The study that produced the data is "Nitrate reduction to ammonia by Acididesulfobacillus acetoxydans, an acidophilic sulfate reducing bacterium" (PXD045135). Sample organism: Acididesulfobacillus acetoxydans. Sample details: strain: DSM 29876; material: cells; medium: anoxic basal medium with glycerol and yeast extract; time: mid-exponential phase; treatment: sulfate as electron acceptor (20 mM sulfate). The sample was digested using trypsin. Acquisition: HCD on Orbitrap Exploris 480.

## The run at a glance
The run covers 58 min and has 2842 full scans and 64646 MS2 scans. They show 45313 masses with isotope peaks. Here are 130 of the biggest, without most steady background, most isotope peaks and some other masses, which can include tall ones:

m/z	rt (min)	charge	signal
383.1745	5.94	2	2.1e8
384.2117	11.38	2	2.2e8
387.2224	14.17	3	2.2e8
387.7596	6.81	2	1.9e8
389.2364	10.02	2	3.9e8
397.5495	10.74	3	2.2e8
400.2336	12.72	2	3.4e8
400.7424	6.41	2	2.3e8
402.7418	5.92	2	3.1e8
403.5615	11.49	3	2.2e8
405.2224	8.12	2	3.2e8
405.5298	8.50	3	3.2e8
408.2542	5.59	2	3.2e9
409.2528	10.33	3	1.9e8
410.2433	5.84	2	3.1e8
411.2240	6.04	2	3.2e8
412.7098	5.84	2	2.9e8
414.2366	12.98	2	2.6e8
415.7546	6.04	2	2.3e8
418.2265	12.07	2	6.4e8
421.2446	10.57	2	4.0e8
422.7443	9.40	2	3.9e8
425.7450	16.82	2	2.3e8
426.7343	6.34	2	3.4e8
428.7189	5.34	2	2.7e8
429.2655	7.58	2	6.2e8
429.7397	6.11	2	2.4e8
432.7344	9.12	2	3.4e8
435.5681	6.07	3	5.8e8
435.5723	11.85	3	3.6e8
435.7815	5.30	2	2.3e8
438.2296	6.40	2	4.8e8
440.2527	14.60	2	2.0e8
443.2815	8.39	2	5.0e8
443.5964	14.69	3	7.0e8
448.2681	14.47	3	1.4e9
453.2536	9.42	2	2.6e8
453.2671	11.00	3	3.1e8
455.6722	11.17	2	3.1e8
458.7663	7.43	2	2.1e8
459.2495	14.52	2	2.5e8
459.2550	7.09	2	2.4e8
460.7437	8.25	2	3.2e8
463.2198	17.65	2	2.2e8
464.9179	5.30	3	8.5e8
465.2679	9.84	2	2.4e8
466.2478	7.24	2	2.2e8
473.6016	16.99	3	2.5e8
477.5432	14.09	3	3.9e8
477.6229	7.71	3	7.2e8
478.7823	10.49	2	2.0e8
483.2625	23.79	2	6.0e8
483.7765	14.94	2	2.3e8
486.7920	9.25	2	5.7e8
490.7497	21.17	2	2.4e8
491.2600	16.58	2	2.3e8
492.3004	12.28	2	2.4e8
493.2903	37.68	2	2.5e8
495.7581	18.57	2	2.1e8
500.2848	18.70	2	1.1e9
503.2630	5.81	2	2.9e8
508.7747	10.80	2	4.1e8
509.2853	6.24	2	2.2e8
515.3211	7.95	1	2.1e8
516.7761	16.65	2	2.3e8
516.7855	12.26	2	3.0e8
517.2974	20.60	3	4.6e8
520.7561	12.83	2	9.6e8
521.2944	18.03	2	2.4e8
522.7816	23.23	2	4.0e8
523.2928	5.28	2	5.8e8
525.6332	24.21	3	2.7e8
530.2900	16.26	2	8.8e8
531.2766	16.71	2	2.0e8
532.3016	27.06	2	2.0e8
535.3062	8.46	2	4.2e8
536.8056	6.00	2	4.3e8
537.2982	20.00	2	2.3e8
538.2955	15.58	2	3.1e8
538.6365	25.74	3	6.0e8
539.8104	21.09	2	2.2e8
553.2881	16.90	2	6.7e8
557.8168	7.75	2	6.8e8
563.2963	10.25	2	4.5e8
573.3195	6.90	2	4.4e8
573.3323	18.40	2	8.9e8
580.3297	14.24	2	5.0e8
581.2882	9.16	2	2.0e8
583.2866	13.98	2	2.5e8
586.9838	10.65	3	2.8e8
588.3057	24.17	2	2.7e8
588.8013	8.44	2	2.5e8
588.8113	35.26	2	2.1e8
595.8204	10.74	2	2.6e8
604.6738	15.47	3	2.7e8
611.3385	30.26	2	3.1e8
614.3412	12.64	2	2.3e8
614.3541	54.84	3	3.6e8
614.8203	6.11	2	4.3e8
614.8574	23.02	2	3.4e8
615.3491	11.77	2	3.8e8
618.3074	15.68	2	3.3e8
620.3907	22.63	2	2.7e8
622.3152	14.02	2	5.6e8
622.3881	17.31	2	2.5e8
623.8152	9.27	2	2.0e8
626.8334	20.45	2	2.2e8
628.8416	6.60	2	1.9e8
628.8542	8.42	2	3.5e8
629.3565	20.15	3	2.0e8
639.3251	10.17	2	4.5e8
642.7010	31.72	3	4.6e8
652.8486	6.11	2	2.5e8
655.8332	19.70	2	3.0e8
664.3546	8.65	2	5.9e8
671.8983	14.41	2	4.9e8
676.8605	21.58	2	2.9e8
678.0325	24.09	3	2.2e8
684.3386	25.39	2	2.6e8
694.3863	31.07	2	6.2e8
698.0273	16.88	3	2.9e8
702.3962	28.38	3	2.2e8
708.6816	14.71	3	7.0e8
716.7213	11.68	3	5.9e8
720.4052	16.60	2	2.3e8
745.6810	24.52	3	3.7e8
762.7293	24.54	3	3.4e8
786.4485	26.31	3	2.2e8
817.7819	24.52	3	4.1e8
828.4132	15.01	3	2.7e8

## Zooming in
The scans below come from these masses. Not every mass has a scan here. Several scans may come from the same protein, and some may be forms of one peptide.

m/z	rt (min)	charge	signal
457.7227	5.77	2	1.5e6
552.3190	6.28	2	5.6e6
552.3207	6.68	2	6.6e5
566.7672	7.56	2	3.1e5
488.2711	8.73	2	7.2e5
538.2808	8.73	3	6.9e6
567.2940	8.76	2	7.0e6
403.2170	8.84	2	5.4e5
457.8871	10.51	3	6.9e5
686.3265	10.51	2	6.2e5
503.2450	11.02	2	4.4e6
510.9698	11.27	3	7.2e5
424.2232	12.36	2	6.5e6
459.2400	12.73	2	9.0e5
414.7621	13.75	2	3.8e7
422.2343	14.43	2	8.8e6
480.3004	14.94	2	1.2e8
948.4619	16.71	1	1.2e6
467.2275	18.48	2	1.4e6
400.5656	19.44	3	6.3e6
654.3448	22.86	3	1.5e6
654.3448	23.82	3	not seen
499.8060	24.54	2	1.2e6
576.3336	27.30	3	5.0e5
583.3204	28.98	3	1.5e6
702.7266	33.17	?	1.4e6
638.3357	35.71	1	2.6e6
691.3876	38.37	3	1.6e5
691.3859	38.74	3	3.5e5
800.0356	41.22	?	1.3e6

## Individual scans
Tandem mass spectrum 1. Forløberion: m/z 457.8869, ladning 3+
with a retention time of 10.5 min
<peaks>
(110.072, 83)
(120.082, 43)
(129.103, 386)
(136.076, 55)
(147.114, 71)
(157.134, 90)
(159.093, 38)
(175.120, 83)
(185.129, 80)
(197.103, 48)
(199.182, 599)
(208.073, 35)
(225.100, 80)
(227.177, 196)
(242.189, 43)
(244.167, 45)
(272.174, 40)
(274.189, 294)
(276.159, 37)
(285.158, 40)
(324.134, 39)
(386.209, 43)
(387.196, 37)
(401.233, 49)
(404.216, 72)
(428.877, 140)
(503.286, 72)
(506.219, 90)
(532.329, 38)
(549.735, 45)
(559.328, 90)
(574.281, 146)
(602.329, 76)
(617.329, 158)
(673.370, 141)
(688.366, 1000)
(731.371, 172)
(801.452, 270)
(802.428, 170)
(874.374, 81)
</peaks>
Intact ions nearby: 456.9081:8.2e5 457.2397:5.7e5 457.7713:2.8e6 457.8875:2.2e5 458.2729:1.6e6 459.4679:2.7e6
Annotated peaks:
y1 +R 175.120
y2 +V 274.189
y9^2 574.281
y10^3 +H 428.877
b2 +SH 225.100
b9^2 549.735
a2 197.103
immonium H 110.072
immonium F 120.082
Proposed sequence: SHDRPEFNDVR
Probability correct: 0.50
Close rivals: none close
Source protein: UPF0229 protein ABC1477 (DEACI_1901, A0A8S0XWT2), if the peptide is right

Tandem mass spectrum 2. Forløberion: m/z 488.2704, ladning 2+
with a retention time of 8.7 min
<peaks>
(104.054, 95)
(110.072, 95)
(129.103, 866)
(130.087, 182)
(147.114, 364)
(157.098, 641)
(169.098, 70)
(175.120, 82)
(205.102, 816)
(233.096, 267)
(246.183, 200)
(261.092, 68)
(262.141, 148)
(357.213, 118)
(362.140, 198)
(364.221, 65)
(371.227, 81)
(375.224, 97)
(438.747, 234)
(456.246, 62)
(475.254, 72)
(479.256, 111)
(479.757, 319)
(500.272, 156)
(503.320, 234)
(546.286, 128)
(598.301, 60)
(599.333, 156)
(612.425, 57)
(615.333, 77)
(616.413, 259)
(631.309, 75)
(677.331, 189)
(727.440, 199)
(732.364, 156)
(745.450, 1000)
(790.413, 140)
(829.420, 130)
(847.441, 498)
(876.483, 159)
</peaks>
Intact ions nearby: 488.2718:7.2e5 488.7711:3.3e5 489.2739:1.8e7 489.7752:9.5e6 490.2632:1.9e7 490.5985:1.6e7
Annotated peaks:
y1 +K 147.114
y2 +D 262.141
y4 +NV 475.254
y5 +A 546.286
y6 +M 677.331
y7 +L 790.413
y8 +G 847.441
b6 615.333
b8 +VD 829.420
y1-H2O 129.103
y1-NH3 130.087
b2-NH3 169.098
b6-NH3 598.301
precursor-H2O^2 479.256
precursor-NH3^2 479.757
immonium M 104.054
Proposed sequence: KGLMANVDK
Probability correct: 0.99
Close rivals: none close
Source protein: UPF0229 protein ABC1477 (DEACI_1901, A0A8S0XWT2)

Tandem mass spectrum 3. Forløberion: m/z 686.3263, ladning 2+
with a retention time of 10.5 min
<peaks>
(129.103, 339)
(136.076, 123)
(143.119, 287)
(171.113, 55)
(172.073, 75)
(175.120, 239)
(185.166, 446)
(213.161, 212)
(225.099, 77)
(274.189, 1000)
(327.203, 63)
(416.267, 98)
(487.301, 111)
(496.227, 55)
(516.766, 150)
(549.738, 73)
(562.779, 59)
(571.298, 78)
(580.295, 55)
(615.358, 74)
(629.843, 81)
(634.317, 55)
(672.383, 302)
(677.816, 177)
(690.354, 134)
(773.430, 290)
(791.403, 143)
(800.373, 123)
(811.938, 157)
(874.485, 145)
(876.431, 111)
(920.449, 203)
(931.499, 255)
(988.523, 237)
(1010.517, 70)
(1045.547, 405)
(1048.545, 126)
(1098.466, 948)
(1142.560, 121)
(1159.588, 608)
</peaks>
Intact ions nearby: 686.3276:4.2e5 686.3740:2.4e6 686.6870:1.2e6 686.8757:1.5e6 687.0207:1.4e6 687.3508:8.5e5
Annotated peaks:
y1 +R 175.120
y2 +V 274.189
y7 876.431
y8^2 +R 516.766
b2 +SH 225.099
b4 +DR 496.227
b9 1098.466
b9^2 549.738
precursor-NH3^2 677.816
Proposed sequence: SHDRPEFNDVR
Probability correct: 0.99
Close rivals: none close
Source protein: UPF0229 protein ABC1477 (DEACI_1901, A0A8S0XWT2)

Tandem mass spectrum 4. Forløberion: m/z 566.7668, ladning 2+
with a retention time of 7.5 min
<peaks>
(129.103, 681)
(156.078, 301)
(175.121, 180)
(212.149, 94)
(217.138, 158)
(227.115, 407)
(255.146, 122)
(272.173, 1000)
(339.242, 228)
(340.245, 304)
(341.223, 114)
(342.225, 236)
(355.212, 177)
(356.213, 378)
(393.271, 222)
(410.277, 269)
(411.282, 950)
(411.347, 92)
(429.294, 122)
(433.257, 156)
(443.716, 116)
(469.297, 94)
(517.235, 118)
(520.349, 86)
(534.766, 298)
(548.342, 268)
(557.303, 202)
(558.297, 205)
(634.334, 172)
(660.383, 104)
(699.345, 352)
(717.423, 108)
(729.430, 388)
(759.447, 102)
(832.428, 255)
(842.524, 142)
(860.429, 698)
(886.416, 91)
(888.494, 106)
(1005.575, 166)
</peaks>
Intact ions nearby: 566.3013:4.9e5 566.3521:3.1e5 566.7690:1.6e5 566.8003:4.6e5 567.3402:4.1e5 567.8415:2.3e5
Annotated peaks:
y1 +R 175.121
y2 +P 272.173
y5 +FTN 634.334
y7 +DH 886.416
y7^2 443.716
y8^2 +M(+15.99) 517.235
y2-NH3 255.146
precursor-CH4SO^2 534.766
Proposed sequence: VM(+15.99)DHFTNPR
Probability correct: 0.99
Close rivals: none close
Source protein: NIF system FeS cluster assembly, NifU-like (DEACI_1487, A0A8S0Y335)

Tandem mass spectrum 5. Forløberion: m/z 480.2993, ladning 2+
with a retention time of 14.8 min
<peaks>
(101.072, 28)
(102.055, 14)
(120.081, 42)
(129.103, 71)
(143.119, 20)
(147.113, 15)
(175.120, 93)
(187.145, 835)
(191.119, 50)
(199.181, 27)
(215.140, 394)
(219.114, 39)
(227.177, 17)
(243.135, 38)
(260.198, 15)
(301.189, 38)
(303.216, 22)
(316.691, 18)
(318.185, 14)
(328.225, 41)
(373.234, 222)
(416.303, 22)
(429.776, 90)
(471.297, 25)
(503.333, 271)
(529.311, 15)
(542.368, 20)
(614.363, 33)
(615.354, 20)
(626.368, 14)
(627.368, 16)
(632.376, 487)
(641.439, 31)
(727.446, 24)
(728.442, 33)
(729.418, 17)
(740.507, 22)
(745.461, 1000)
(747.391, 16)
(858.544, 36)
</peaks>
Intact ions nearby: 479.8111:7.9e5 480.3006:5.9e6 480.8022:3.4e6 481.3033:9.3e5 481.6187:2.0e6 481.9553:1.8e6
Annotated peaks:
y1 +R 175.120
y2 +K 303.216
y3 +I 416.303
y4 +S 503.333
y5 +E 632.376
y5^2 316.691
y6 +L 745.461
y6^2 373.234
y7 +L 858.544
y7^2 429.776
b2 +TL 215.140
b3 +L 328.225
y5-H2O 614.363
y5-NH3 615.354
y6-H2O 727.446
a2 187.145
precursor-H2O^2 471.297
int LL-CO 199.181
int LL 227.177
int LE 243.135
immonium E 102.055
Proposed sequence: TLLESIKR
Probability correct: 0.99
Close rivals: none close
Source protein: UPF0229 protein ABC1477 (DEACI_1901, A0A8S0XWT2)

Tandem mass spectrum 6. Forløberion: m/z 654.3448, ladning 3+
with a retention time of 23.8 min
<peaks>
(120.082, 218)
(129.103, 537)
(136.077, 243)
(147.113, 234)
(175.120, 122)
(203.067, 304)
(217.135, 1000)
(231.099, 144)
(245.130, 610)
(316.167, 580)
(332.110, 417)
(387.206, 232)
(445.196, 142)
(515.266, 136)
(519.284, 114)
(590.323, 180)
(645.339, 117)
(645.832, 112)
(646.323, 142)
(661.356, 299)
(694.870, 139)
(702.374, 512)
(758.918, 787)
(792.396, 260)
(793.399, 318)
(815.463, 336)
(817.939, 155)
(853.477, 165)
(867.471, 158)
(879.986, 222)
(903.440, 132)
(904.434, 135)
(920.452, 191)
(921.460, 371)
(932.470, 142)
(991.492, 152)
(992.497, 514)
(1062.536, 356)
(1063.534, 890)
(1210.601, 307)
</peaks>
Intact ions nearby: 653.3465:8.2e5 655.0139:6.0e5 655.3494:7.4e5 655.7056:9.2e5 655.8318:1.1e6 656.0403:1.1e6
Annotated peaks:
y1 +K 147.113
y11^2 702.374
y12^2 +I 758.918
y13^2 +I 815.463
y14^2 +E 879.986
b2 +SD 203.067
b3 +E 332.110
b4 +I 445.196
b9^2 515.266
y1-H2O 129.103
int WSL 387.206
Proposed sequence: SDEIIVSREDWSLQRK
Probability correct: 0.90
Close rivals: none close
Source protein: UPF0229 protein ABC1477 (DEACI_1901, A0A8S0XWT2)

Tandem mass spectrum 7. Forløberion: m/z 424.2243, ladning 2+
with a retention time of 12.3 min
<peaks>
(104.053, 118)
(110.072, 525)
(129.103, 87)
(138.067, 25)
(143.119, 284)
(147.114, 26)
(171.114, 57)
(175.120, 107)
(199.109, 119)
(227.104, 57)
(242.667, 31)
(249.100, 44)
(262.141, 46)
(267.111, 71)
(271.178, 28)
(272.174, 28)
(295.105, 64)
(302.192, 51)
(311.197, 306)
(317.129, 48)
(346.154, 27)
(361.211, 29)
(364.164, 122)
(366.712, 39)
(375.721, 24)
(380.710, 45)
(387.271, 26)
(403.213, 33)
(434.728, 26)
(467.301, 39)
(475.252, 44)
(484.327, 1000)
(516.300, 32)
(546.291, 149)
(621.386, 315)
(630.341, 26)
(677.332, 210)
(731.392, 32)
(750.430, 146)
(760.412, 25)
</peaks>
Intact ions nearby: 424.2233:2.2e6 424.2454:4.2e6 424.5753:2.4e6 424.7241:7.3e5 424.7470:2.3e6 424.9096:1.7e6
Against scan 2, the neutral mass is about 128.09 Da lighter. Shared peaks include that scan's y1, y2, y4, y5 and y6.
Annotated peaks:
y1 +K 147.114
y2 +D 262.141
y3 +V 361.211
y4 +N 475.252
y5 +A 546.291
y6 +M 677.332
b2 +GL 171.114
y1-H2O 129.103
a2 143.119
int MAN 317.129
immonium M 104.053
Proposed sequence: GLMANVDK
Probability correct: 0.99
Close rivals: none close
Source protein: UPF0229 protein ABC1477 (DEACI_1901, A0A8S0XWT2)
Likely co-fragmented peptide: KFKHTNIMPR (3+, m/z 424.58): y1 175.120, y2 272.174, y3 403.213, y4 516.300, y5 630.341, y6 731.392

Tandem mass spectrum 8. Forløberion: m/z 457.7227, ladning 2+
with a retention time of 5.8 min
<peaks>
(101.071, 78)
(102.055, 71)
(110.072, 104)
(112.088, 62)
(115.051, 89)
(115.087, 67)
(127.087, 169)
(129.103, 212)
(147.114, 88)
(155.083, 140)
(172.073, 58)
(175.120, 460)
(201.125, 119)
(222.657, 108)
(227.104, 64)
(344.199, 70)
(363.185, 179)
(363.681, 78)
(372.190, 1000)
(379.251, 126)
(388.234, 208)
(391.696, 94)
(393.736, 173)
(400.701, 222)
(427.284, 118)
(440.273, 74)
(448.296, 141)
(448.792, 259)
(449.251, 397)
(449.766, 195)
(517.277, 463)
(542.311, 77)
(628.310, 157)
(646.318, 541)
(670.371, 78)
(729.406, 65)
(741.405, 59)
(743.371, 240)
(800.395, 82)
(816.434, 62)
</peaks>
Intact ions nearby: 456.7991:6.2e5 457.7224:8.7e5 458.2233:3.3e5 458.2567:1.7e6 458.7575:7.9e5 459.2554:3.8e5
Annotated peaks:
y1 +R 175.120
y3 +NV 388.234
y4 +E 517.277
y5 +E 646.318
y6 +P 743.371
y6^2 372.190
y7 +G 800.395
y7^2 400.701
b2 +GG 115.051
b3 +G 172.073
y5-H2O 628.310
y6-H2O^2 363.185
y6-NH3^2 363.681
y7-H2O^2 391.696
int GP-CO 127.087
int GP 155.083
int PE 227.104
immonium E 102.055
immonium R-NH3 112.088
Proposed sequence: GGGPEENVR
Probability correct: 0.99
Close rivals: none close
Source protein: Anthranilate phosphoribosyltransferase (trpD, A0A8S0WPN4)

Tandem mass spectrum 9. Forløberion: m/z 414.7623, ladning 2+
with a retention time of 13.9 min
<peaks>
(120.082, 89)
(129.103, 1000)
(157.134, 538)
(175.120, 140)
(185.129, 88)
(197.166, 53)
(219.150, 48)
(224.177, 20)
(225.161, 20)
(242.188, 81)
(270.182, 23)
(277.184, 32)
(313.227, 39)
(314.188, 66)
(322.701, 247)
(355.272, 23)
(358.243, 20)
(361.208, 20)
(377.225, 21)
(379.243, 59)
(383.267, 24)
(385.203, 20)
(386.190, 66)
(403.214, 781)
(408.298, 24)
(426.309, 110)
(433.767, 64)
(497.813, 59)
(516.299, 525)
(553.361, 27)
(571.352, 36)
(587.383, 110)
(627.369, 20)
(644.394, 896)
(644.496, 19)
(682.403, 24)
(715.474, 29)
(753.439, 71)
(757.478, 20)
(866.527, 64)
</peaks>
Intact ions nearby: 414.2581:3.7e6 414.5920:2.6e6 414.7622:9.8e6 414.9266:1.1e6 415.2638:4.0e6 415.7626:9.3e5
Annotated peaks:
y1 +R 175.120
y3 +PM 403.214
y4 +I 516.299
y5 +K 644.394
y5^2 322.701
y6 +I 757.478
y6^2 379.243
b2 +AI 185.129
b3 +K 313.227
b4 +I 426.309
y3-H2O 385.203
y3-NH3 386.190
y5-NH3 627.369
y5-NH3^2 314.188
b4-H2O 408.298
a2 157.134
int IK 242.188
int IKI 355.272
Proposed sequence: AIKIPMR
Probability correct: 0.99
Close rivals: none close
Source protein: UPF0229 protein ABC1477 (DEACI_1901, A0A8S0XWT2)
Likely co-fragmented peptide: VFKLAEHLKR (3+, m/z 414.26): y4 553.361, y5 682.403, y6 753.439, y7 866.527

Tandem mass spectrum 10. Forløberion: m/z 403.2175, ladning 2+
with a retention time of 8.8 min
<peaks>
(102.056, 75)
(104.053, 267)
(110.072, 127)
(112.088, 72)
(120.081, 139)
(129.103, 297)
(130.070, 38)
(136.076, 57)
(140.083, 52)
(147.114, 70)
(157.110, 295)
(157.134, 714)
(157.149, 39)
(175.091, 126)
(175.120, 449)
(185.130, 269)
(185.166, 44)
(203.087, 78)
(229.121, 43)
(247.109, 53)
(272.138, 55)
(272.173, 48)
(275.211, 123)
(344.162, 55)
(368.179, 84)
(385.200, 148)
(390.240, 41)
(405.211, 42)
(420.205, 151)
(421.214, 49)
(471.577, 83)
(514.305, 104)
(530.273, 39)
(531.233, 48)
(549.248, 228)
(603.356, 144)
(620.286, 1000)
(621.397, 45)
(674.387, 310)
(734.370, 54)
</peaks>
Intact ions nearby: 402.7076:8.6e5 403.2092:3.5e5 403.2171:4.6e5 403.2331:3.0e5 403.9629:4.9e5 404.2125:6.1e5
Annotated peaks:
y1 +K 147.114
y2 +K 275.211
y3 +D 390.240
y5 +NV 603.356
y6 +A 674.387
b2 +MA 203.087
b5 +NVD 531.233
y1-H2O 129.103
a2 175.091
immonium M 104.053
Proposed sequence: MANVDKK
Probability correct: 0.95
Close rivals: none close
Source protein: UPF0229 protein ABC1477 (DEACI_1901, A0A8S0XWT2)

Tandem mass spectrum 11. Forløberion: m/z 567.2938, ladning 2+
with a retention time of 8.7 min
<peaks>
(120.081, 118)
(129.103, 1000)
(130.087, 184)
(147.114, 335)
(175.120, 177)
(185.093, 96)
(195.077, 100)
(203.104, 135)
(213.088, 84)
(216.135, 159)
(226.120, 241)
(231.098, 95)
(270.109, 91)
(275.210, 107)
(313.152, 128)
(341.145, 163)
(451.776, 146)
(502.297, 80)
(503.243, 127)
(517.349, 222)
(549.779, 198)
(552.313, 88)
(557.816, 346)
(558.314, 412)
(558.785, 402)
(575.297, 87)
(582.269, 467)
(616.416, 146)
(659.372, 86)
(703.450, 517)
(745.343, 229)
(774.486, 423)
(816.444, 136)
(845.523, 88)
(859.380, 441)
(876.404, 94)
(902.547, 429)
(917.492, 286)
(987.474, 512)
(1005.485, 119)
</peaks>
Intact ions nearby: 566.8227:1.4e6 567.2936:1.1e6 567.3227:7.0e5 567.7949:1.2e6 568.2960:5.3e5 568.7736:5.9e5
Annotated peaks:
y1 +K 147.114
y2 +K 275.210
y4 +YN 552.313
b4 582.269
b5 +Y 745.343
b6 +N 859.380
b7 +K 987.474
y1-H2O 129.103
y1-NH3 130.087
precursor-NH3^2 558.785
immonium F 120.081
Proposed sequence: FRYDYNKK
Probability correct: 0.98
Close rivals: none close
Source protein: UPF0229 protein ABC1477 (DEACI_1901, A0A8S0XWT2)
Likely co-fragmented peptide: ETGAASVTLKR (2+, m/z 566.82): y1 175.120, b2 231.098, y4 517.349, y5 616.416, y6 703.450, y7 774.486, y8 845.523, y9 902.547

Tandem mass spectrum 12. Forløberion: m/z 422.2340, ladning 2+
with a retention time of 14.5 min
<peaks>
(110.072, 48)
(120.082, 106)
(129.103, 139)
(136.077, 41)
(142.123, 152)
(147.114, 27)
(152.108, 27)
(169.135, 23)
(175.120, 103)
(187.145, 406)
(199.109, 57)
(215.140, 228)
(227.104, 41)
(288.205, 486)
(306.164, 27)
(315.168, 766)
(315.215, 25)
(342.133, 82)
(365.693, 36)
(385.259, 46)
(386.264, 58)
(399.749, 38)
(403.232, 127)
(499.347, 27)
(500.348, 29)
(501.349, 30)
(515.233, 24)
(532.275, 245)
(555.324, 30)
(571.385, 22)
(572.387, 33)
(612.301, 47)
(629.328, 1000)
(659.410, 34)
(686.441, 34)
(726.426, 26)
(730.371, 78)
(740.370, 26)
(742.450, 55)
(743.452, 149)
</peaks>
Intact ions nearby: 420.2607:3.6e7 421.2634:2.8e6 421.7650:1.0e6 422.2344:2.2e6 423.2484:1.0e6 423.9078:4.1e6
Annotated peaks:
y1 +R 175.120
y2 +L 288.205
y3 +D 403.232
y4 +E 532.275
y5 +P 629.328
y5^2 315.168
y6 +T 730.371
y6^2 365.693
b2 +IT 215.140
y5-NH3 612.301
y5-H2O^2 306.164
a2 187.145
int TP 199.109
int PE 227.104
int PED 342.133
Proposed sequence: ITPEDLR
Probability correct: 0.99
Close rivals: none close
Source protein: UPF0229 protein ABC1477 (DEACI_1901, A0A8S0XWT2)

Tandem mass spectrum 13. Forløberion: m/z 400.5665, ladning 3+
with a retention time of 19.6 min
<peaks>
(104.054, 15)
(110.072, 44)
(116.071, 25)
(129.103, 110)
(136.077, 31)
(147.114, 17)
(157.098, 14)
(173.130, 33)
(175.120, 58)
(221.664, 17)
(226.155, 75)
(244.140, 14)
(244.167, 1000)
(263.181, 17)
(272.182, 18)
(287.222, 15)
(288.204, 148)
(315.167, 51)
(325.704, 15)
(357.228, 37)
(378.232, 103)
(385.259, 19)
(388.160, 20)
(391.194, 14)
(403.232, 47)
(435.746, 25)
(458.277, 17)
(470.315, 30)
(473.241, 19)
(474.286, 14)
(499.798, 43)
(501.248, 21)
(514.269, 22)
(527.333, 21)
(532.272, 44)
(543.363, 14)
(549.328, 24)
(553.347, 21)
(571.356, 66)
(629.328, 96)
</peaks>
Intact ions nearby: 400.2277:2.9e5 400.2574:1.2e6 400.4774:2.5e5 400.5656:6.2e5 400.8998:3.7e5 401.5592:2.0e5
Against scan 12, this peptide measures about 356.22 Da heavier. Recurring here: scan 12's y1, y2, y3, y4, y5 and y5^2. Moved by the same mass: that scan's b2 to 571.356 (b5 here).
Annotated peaks:
y1 +R 175.120
y2 +L 288.204
y3 +D 403.232
y4 +E 532.272
y5 +P 629.328
y5^2 315.167
b3 +SLR 357.228
b4 +I 470.315
b5 +T 571.356
y4-H2O 514.269
b5-H2O 553.347
b6-H2O^2 325.704
a2 173.130
a5 543.363
Proposed sequence: SLRITPEDLR
Probability correct: 0.99
Close rivals: none close
Source protein: UPF0229 protein ABC1477 (DEACI_1901, A0A8S0XWT2)

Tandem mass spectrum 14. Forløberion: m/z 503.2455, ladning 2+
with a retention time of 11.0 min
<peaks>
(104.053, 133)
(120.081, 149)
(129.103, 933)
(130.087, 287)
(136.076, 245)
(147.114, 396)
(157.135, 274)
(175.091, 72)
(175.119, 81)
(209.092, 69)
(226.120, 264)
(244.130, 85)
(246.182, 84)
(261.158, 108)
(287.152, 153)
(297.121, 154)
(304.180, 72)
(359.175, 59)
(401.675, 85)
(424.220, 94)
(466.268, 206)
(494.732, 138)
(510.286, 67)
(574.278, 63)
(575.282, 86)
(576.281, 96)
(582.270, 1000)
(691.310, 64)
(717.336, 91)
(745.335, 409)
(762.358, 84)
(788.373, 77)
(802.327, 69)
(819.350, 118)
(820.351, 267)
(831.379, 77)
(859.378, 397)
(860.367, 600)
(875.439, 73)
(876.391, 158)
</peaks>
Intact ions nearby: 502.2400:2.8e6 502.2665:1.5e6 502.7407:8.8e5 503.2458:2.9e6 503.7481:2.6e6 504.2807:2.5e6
Against scan 11, the neutral mass is about 128.10 Da lighter. Shared peaks include that scan's b4, b5, b6 and y1. Shifted by that mass: that scan's y4 to 424.220 (y3 here).
Annotated peaks:
y1 +K 147.114
y2 +N 261.158
y3 +Y 424.220
b2 +FR 304.180
b4 +YD 582.270
b5 +Y 745.335
b6 +N 859.378
y1-H2O 129.103
y1-NH3 130.087
y2-NH3 244.130
b2-NH3 287.152
a5 717.336
a6 831.379
precursor-NH3^2 494.732
immonium F 120.081
immonium Y 136.076
Proposed sequence: FRYDYNK
Probability correct: 0.98
Close rivals: none close
Source protein: UPF0229 protein ABC1477 (DEACI_1901, A0A8S0XWT2)

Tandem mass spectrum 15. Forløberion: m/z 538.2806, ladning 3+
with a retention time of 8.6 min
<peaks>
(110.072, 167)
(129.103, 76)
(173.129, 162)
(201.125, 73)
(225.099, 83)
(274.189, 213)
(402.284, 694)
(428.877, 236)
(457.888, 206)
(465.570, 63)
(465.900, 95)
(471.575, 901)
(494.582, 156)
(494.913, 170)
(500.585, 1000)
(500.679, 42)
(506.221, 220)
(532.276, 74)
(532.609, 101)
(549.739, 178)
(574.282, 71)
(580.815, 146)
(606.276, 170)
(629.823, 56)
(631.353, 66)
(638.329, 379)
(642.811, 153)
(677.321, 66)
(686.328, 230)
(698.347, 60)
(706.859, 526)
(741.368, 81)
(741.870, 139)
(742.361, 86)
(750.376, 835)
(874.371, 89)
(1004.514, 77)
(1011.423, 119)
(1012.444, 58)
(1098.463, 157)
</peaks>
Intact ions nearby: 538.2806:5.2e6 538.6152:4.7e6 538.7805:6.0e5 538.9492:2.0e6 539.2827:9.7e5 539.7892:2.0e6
Annotated peaks:
y3 +VRK 402.284
y5 +ND 631.353
y8 +PEF 1004.514
y9^2 +R 580.815
y10^2 +D 638.329
y11^2 +H 706.859
y11^3 471.575
y12^2 +S 750.376
y12^3 500.585
b2 +IS 201.125
b10^2 606.276
y1-H2O 129.103
y11-NH3^2 698.347
y12-H2O^2 741.368
a2 173.129
precursor-H2O^3 532.276
precursor-NH3^3 532.609
int SH 225.099
immonium H 110.072
y12-H2O^2 13C 741.870
Proposed sequence: ISHDRPEFNDVRK
Probability correct: 0.99
Close rivals: none close
Source protein: UPF0229 protein ABC1477 (DEACI_1901, A0A8S0XWT2)

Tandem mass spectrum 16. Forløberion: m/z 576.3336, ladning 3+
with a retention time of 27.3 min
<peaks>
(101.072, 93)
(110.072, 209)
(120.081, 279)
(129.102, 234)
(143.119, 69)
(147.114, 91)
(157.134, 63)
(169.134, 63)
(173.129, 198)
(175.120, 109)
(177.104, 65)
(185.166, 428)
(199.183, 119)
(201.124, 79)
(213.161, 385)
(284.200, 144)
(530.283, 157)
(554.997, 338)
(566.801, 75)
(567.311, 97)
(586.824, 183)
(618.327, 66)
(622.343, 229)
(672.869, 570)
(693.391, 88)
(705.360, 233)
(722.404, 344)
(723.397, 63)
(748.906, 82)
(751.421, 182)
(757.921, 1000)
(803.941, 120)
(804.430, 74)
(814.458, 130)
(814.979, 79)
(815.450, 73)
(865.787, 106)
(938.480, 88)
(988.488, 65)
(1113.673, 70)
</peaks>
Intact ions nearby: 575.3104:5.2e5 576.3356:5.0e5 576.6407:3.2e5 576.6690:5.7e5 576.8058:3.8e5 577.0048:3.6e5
Annotated peaks:
y1 +R 175.120
y10^2 530.283
y11^2 +L 586.824
y12^2 +A 622.343
y13^2 +T 672.869
y14^2 +V 722.404
y15^2 +A 757.921
y16^2 +L 814.458
b2 +VL 213.161
b3 +A 284.200
a2 185.166
int VT-CO 173.129
int VT 201.124
Proposed sequence: VLAVTALGGTLAEARER
Probability correct: 0.99
Close rivals: none close
Source protein: Phosphoribosylamine--glycine ligase (purD, A0A8S0WN31)

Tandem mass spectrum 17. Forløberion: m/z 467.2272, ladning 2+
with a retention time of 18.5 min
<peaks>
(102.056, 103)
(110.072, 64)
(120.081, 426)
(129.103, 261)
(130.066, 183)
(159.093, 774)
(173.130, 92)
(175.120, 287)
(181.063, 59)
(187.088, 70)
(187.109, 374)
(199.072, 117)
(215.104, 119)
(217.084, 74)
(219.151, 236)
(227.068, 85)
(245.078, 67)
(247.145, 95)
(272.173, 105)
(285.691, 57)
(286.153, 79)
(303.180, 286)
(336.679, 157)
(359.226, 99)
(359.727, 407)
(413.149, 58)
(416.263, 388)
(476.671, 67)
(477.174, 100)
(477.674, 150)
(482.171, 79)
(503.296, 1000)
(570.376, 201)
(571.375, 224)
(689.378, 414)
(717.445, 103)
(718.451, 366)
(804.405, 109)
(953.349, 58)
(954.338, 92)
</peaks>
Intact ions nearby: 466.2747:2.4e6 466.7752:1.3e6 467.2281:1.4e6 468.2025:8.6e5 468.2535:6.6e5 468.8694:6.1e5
Annotated peaks:
y1 +R 175.120
y2 +Q 303.180
y3 +L 416.263
y4 +S 503.296
y5 +W 689.378
y6 +D 804.405
b2 +ED 245.078
y2-NH3 286.153
y5-NH3^2 336.679
b2-H2O 227.068
b3-H2O 413.149
a1 102.056
a2 217.084
immonium W 159.093
Proposed sequence: EDWSLQR
Probability correct: 0.99
Close rivals: none close
Source protein: UPF0229 protein ABC1477 (DEACI_1901, A0A8S0XWT2)

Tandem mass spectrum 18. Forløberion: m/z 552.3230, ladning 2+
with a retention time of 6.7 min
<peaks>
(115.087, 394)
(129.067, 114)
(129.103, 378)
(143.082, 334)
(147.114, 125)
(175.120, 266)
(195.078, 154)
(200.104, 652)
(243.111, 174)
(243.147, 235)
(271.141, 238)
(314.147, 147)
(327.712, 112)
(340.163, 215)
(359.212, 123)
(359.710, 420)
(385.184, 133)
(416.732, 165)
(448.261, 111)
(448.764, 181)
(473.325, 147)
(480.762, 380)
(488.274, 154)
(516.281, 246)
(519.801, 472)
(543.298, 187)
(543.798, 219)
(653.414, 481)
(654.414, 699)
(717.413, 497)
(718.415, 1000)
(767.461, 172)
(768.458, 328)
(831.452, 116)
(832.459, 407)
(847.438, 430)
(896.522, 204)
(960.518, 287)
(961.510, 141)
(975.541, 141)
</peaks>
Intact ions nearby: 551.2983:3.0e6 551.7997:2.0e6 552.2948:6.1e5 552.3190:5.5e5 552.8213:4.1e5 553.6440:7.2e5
Annotated peaks:
y1 +K 147.114
y8 847.438
y9 +K 975.541
y9^2 488.274
y1-H2O 129.103
precursor-NH3^2 543.798
Proposed sequence: KKGLMANVDK
Probability correct: 0.90
Close rivals: none close
Source protein: UPF0229 protein ABC1477 (DEACI_1901, A0A8S0XWT2)

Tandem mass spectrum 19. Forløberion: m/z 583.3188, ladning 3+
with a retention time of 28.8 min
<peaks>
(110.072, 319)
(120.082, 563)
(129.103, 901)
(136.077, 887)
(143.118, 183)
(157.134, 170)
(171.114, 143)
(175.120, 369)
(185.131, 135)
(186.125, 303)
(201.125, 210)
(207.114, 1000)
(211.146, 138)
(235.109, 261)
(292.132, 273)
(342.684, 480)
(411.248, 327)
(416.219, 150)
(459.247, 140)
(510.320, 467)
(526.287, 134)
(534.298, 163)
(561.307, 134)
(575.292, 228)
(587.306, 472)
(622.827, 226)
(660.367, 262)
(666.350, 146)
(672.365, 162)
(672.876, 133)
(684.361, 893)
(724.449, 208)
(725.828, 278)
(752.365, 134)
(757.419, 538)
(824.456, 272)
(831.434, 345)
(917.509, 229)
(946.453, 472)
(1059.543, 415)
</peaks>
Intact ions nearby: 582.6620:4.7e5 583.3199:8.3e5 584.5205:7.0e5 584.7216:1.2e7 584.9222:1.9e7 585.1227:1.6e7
Annotated peaks:
y1 +R 175.120
y3 +HF 459.247
y5 +GA 587.306
y6 +P 684.361
y6^2 342.684
y7 +F 831.434
y7^2 416.219
y8 +D 946.453
y9 +I 1059.543
y11^2 +GK 622.827
y12^2 +V 672.365
y14^2 +GL 757.419
b2 +AY 235.109
b3 +G 292.132
b6 +LVG 561.307
b9 +KID 917.509
a2 207.114
int GL-CO 143.118
int GL 171.114
int GK 186.125
immonium H 110.072
immonium F 120.082
immonium Y 136.077
Proposed sequence: AYGLVGKIDFPGAHFR
Probability correct: 0.99
Close rivals: none close
Source protein: Phosphoribosylamine--glycine ligase (purD, A0A8S0WN31)

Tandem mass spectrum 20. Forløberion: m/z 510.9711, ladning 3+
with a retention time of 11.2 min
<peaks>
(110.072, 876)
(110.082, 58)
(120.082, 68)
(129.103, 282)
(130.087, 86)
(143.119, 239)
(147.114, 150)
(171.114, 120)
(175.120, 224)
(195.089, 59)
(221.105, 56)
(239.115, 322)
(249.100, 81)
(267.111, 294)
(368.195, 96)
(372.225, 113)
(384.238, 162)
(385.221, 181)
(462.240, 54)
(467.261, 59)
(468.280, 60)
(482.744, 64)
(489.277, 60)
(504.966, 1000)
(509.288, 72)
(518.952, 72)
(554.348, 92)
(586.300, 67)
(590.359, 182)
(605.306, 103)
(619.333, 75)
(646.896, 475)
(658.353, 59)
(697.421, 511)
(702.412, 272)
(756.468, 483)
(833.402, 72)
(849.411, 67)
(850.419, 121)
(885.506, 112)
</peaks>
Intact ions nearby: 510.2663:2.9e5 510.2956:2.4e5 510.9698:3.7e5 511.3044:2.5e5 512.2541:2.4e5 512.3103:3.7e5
Annotated peaks:
y1 +R 175.120
y5 554.348
y7^2 +GR 384.238
y11^2 590.359
y12^2 +L 646.896
y13^2 +T 697.421
b2 +HT 239.115
b9^2 489.277
b2-H2O 221.105
precursor-H2O^3 504.966
int AV-CO 143.119
int AV 171.114
immonium H 110.072
Proposed sequence: HTLAVLEGRPGPKR
Probability correct: 0.90
Close rivals: none close
Source protein: Anthranilate phosphoribosyltransferase (trpD, A0A8S0WPN4)

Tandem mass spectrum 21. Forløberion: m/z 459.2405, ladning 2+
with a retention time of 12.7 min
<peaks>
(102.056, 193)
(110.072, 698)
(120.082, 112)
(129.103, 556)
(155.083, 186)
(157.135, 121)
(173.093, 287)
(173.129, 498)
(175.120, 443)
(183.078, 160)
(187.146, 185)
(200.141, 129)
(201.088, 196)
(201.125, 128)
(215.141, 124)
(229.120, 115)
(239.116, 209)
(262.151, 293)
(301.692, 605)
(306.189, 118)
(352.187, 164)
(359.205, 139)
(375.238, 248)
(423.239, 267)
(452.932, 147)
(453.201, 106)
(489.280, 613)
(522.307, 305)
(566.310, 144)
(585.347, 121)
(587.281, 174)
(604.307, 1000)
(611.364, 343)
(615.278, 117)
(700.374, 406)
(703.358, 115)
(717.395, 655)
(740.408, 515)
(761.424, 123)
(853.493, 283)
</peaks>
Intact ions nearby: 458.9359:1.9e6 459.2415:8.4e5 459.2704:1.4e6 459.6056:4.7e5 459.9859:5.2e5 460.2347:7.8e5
Annotated peaks:
y1 +R 175.120
y2 +S 262.151
y3 +L 375.238
y4 +N 489.280
y5 +D 604.307
y6 +L 717.395
y6^2 359.205
b2 +EA 201.088
y5-NH3 587.281
y6-NH3 700.374
b2-H2O 183.078
a1 102.056
a2 173.093
int LS-CO 173.129
int LS 201.125
int LD 229.120
Proposed sequence: EALDNLSR
Probability correct: 0.99
Close rivals: none close
Source protein: Anthranilate phosphoribosyltransferase (trpD, A0A8S0WPN4)
Likely co-fragmented peptide: HTLAVLEGRPGPK (3+, m/z 458.94): b2 239.116, b4 423.239, b5 522.307, y6 611.364, y7 740.408, y8 853.493

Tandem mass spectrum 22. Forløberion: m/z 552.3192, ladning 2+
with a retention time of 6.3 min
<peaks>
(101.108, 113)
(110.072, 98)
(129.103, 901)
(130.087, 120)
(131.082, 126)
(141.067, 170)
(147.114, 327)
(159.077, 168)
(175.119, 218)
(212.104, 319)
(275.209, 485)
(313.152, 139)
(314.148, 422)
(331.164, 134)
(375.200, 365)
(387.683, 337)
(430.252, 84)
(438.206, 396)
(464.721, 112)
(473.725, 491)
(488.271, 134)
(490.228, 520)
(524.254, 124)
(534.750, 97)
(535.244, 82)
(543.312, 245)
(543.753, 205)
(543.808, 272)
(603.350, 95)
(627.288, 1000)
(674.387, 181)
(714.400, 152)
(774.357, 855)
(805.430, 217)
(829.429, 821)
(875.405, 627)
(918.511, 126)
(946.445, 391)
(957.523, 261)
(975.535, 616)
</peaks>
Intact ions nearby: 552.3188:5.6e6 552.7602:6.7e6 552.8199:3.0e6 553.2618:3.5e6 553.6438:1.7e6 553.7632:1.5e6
Compared with scan 2, the neutral mass is about 128.10 Da heavier. The peaks in common include scan 2's b8 and y1. Moved by the same mass: scan 2's y4 to 603.350 (y5 here), y5 to 674.387 (y6 here), y6 to 805.430 (y7 here), y7 to 918.511 (y8 here), y8 to 975.535 (y9 here).
Annotated peaks:
y1 +K 147.114
y2 +K 275.209
y5 +NVD 603.350
y6 +A 674.387
y7 +M 805.430
y8 +L 918.511
y9 +G 975.535
y9^2 488.271
b4 430.252
b7 +ANV 714.400
b8 +D 829.429
b9 +K 957.523
y1-H2O 129.103
y1-NH3 130.087
a1 101.108
precursor-H2O^2 543.312
precursor-NH3^2 543.808
Proposed sequence: KGLMANVDKK
Probability correct: 0.99
Close rivals: none close
Source protein: UPF0229 protein ABC1477 (DEACI_1901, A0A8S0XWT2)
Likely co-fragmented peptide: GTATFHDAER (2+, m/z 552.76): b2 159.077, y1 175.119, b4 331.164, y3 375.200, y4 490.228, y5 627.288, y6 774.357, y7 875.405, y8 946.445

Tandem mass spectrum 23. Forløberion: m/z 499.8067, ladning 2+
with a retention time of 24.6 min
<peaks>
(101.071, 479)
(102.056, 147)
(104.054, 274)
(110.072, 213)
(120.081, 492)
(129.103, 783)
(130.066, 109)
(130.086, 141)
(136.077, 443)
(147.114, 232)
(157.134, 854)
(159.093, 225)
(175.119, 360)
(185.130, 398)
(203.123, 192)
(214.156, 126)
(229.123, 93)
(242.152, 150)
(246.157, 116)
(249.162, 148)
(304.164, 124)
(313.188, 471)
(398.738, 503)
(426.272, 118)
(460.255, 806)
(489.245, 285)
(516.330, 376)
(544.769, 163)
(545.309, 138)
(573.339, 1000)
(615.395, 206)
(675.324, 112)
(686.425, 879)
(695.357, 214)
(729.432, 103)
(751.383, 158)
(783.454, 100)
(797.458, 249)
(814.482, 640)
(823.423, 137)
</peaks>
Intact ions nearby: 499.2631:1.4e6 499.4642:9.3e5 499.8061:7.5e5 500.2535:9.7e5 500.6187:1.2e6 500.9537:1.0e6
Annotated peaks:
y1 +R 175.119
y2 +E 304.164
y4 +GV 460.255
y5 +L 573.339
y6 +I 686.425
y7 +Q 814.482
b2 +AL 185.130
b3 +Q 313.188
b4 +I 426.272
y7-NH3 797.458
y7-H2O^2 398.738
a2 157.134
int LQ-CO 214.156
int LQ 242.152
immonium Q 101.071
immonium E 102.056
Proposed sequence: ALQILGVER
Probability correct: 0.99
Close rivals: none close
Source protein: Anthranilate phosphoribosyltransferase (trpD, A0A8S0WPN4)

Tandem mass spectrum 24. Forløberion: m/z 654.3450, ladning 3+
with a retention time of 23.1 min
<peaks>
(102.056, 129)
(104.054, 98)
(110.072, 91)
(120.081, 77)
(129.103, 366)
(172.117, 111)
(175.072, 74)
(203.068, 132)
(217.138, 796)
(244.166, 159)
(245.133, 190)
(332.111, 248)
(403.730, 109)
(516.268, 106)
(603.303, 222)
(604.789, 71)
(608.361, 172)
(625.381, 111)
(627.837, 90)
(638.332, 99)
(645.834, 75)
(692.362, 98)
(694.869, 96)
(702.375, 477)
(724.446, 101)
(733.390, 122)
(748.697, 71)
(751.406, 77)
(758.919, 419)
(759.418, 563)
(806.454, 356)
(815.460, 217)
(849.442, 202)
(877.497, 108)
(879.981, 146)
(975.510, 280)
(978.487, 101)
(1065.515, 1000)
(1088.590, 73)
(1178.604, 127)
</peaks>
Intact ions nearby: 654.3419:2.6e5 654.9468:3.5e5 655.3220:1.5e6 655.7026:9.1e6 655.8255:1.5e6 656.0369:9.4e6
The same precursor as scan 6. Shared peaks include scan 6's b2, b3, y11^2, y12^2, y13^2 and y14^2.
Annotated peaks:
y11^2 702.375
y12^2 +I 758.919
y13^2 +I 815.460
y14^2 +E 879.981
b2 +SD 203.068
b3 +E 332.111
y1-H2O 129.103
y13-H2O^2 806.454
a2 175.072
immonium E 102.056
y12^2 13C 759.418
Proposed sequence: SDEIIVSREDWSLQRK
Probability correct: 0.90
Close rivals: none close
Source protein: UPF0229 protein ABC1477 (DEACI_1901, A0A8S0XWT2)
Likely co-fragmented peptide: MISEFVTEEPK (2+, m/z 655.32): y2 244.166, b2 245.133, y5 603.303, y7 849.442, y8 978.487, y9 1065.515, y10 1178.604

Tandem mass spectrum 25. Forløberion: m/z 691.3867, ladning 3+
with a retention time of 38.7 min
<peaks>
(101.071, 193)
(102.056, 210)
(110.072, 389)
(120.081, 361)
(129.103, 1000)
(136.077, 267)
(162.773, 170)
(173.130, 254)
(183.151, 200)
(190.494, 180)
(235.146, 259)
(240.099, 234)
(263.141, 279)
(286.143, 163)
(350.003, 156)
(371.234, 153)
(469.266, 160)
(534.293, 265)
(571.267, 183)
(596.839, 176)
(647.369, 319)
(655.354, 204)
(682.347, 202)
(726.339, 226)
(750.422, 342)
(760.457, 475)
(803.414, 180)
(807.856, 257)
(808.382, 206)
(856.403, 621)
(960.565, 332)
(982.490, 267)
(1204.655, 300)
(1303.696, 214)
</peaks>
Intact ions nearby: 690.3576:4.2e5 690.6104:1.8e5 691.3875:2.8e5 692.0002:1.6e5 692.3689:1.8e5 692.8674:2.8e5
Annotated peaks:
y5 534.293
y6 +L 647.369
y7 +I 760.457
y9 +SI 960.565
y11 +DE 1204.655
y12 +V 1303.696
b6 655.354
y1-H2O 129.103
b2-NH3 240.099
b7-H2O 750.422
a1 101.071
immonium E 102.056
Proposed sequence: QQLGDLIVDESIILSDGKK via the M+1 peak
Probability correct: 0.90
Close rivals: none close
Source protein: UPF0229 protein ABC1477 (DEACI_1901, A0A8S0XWT2)

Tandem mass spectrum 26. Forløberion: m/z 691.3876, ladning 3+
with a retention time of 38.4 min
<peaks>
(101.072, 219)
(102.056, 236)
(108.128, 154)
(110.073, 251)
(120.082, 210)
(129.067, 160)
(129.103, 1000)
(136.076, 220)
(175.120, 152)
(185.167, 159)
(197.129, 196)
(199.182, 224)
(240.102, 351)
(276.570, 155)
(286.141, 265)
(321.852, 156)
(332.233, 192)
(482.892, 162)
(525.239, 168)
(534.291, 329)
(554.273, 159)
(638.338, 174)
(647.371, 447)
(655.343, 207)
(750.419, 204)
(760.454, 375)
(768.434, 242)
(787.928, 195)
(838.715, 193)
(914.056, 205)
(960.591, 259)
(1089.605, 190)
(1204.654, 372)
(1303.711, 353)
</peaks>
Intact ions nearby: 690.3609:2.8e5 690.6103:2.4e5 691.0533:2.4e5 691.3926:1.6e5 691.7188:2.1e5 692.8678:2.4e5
Annotated peaks:
y3 +GKK 332.233
y5 +SD 534.291
y6 +L 647.371
y7 +I 760.454
y9 +SI 960.591
y10 +E 1089.605
y11 +D 1204.654
y12 +V 1303.711
b6 655.343
b7 +I 768.434
y1-H2O 129.103
b2-NH3 240.102
b5-NH3 525.239
b7-H2O 750.419
a1 101.072
int LGD 286.141
immonium E 102.056
Proposed sequence: QQLGDLIVDESIILSDGKK via the M+1 peak
Probability correct: 0.99
Close rivals: none close
Source protein: UPF0229 protein ABC1477 (DEACI_1901, A0A8S0XWT2)

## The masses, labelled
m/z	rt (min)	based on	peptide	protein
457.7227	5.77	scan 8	GGGPEENVR	trpD
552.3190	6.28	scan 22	KGLMANVDKK	UPF0229 protein ABC1477 (A0A8S0XWT2)
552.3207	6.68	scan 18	KKGLMANVDK	UPF0229 protein ABC1477 (A0A8S0XWT2)
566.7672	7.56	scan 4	VM(+15.99)DHFTNPR	NIF system FeS cluster assembly, NifU-like (A0A8S0Y335)
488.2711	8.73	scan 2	KGLMANVDK	UPF0229 protein ABC1477 (A0A8S0XWT2)
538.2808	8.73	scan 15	ISHDRPEFNDVRK	UPF0229 protein ABC1477 (A0A8S0XWT2)
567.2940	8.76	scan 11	FRYDYNKK	UPF0229 protein ABC1477 (A0A8S0XWT2)
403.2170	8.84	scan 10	MANVDKK	UPF0229 protein ABC1477 (A0A8S0XWT2)
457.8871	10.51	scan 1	SHDRPEFNDVR (only a guess)	UPF0229 protein ABC1477 (A0A8S0XWT2), if the peptide is right
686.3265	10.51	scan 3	SHDRPEFNDVR	UPF0229 protein ABC1477 (A0A8S0XWT2)
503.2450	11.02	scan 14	FRYDYNK	UPF0229 protein ABC1477 (A0A8S0XWT2)
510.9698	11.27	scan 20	HTLAVLEGRPGPKR	trpD
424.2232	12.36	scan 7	GLMANVDK	UPF0229 protein ABC1477 (A0A8S0XWT2)
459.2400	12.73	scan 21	EALDNLSR	trpD
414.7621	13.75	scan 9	AIKIPMR	UPF0229 protein ABC1477 (A0A8S0XWT2)
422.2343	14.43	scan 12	ITPEDLR	UPF0229 protein ABC1477 (A0A8S0XWT2)
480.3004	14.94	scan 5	TLLESIKR	UPF0229 protein ABC1477 (A0A8S0XWT2)
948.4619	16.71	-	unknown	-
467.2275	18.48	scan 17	EDWSLQR	UPF0229 protein ABC1477 (A0A8S0XWT2)
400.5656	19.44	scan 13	SLRITPEDLR	UPF0229 protein ABC1477 (A0A8S0XWT2)
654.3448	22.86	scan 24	SDEIIVSREDWSLQRK	UPF0229 protein ABC1477 (A0A8S0XWT2)
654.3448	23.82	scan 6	SDEIIVSREDWSLQRK	UPF0229 protein ABC1477 (A0A8S0XWT2)
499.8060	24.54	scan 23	ALQILGVER	trpD
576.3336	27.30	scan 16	VLAVTALGGTLAEARER	purD
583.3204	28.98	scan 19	AYGLVGKIDFPGAHFR	purD
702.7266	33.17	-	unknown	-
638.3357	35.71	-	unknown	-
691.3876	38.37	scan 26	QQLGDLIVDESIILSDGKK via the M+1 peak	UPF0229 protein ABC1477 (A0A8S0XWT2)
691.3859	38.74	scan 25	QQLGDLIVDESIILSDGKK via the M+1 peak	UPF0229 protein ABC1477 (A0A8S0XWT2)
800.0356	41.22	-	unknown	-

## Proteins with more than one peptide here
- Scans 2, 3, 5, 6, 7, 9, 10, 11, 12, 13, 14, 15, 17, 18, 22, 24, 25 and 26: 16 peptides of UPF0229 protein ABC1477 (DEACI_1901, A0A8S0XWT2). These scans cover residues 2-17, 35-60, 67-74, 145-167, 169-176 and 261-270 of its 452 residues. Scan 1 may belong here too.
- Scans 8, 20, 21 and 23: 4 peptides of Anthranilate phosphoribosyltransferase (trpD, A0A8S0WPN4). These scans cover residues 6-13, 207-215 and 266-288 of its 341 residues.
- Scans 16 and 19: 2 peptides of Phosphoribosylamine--glycine ligase (purD, A0A8S0WN31). These scans cover residues 378-410 of its 418 residues.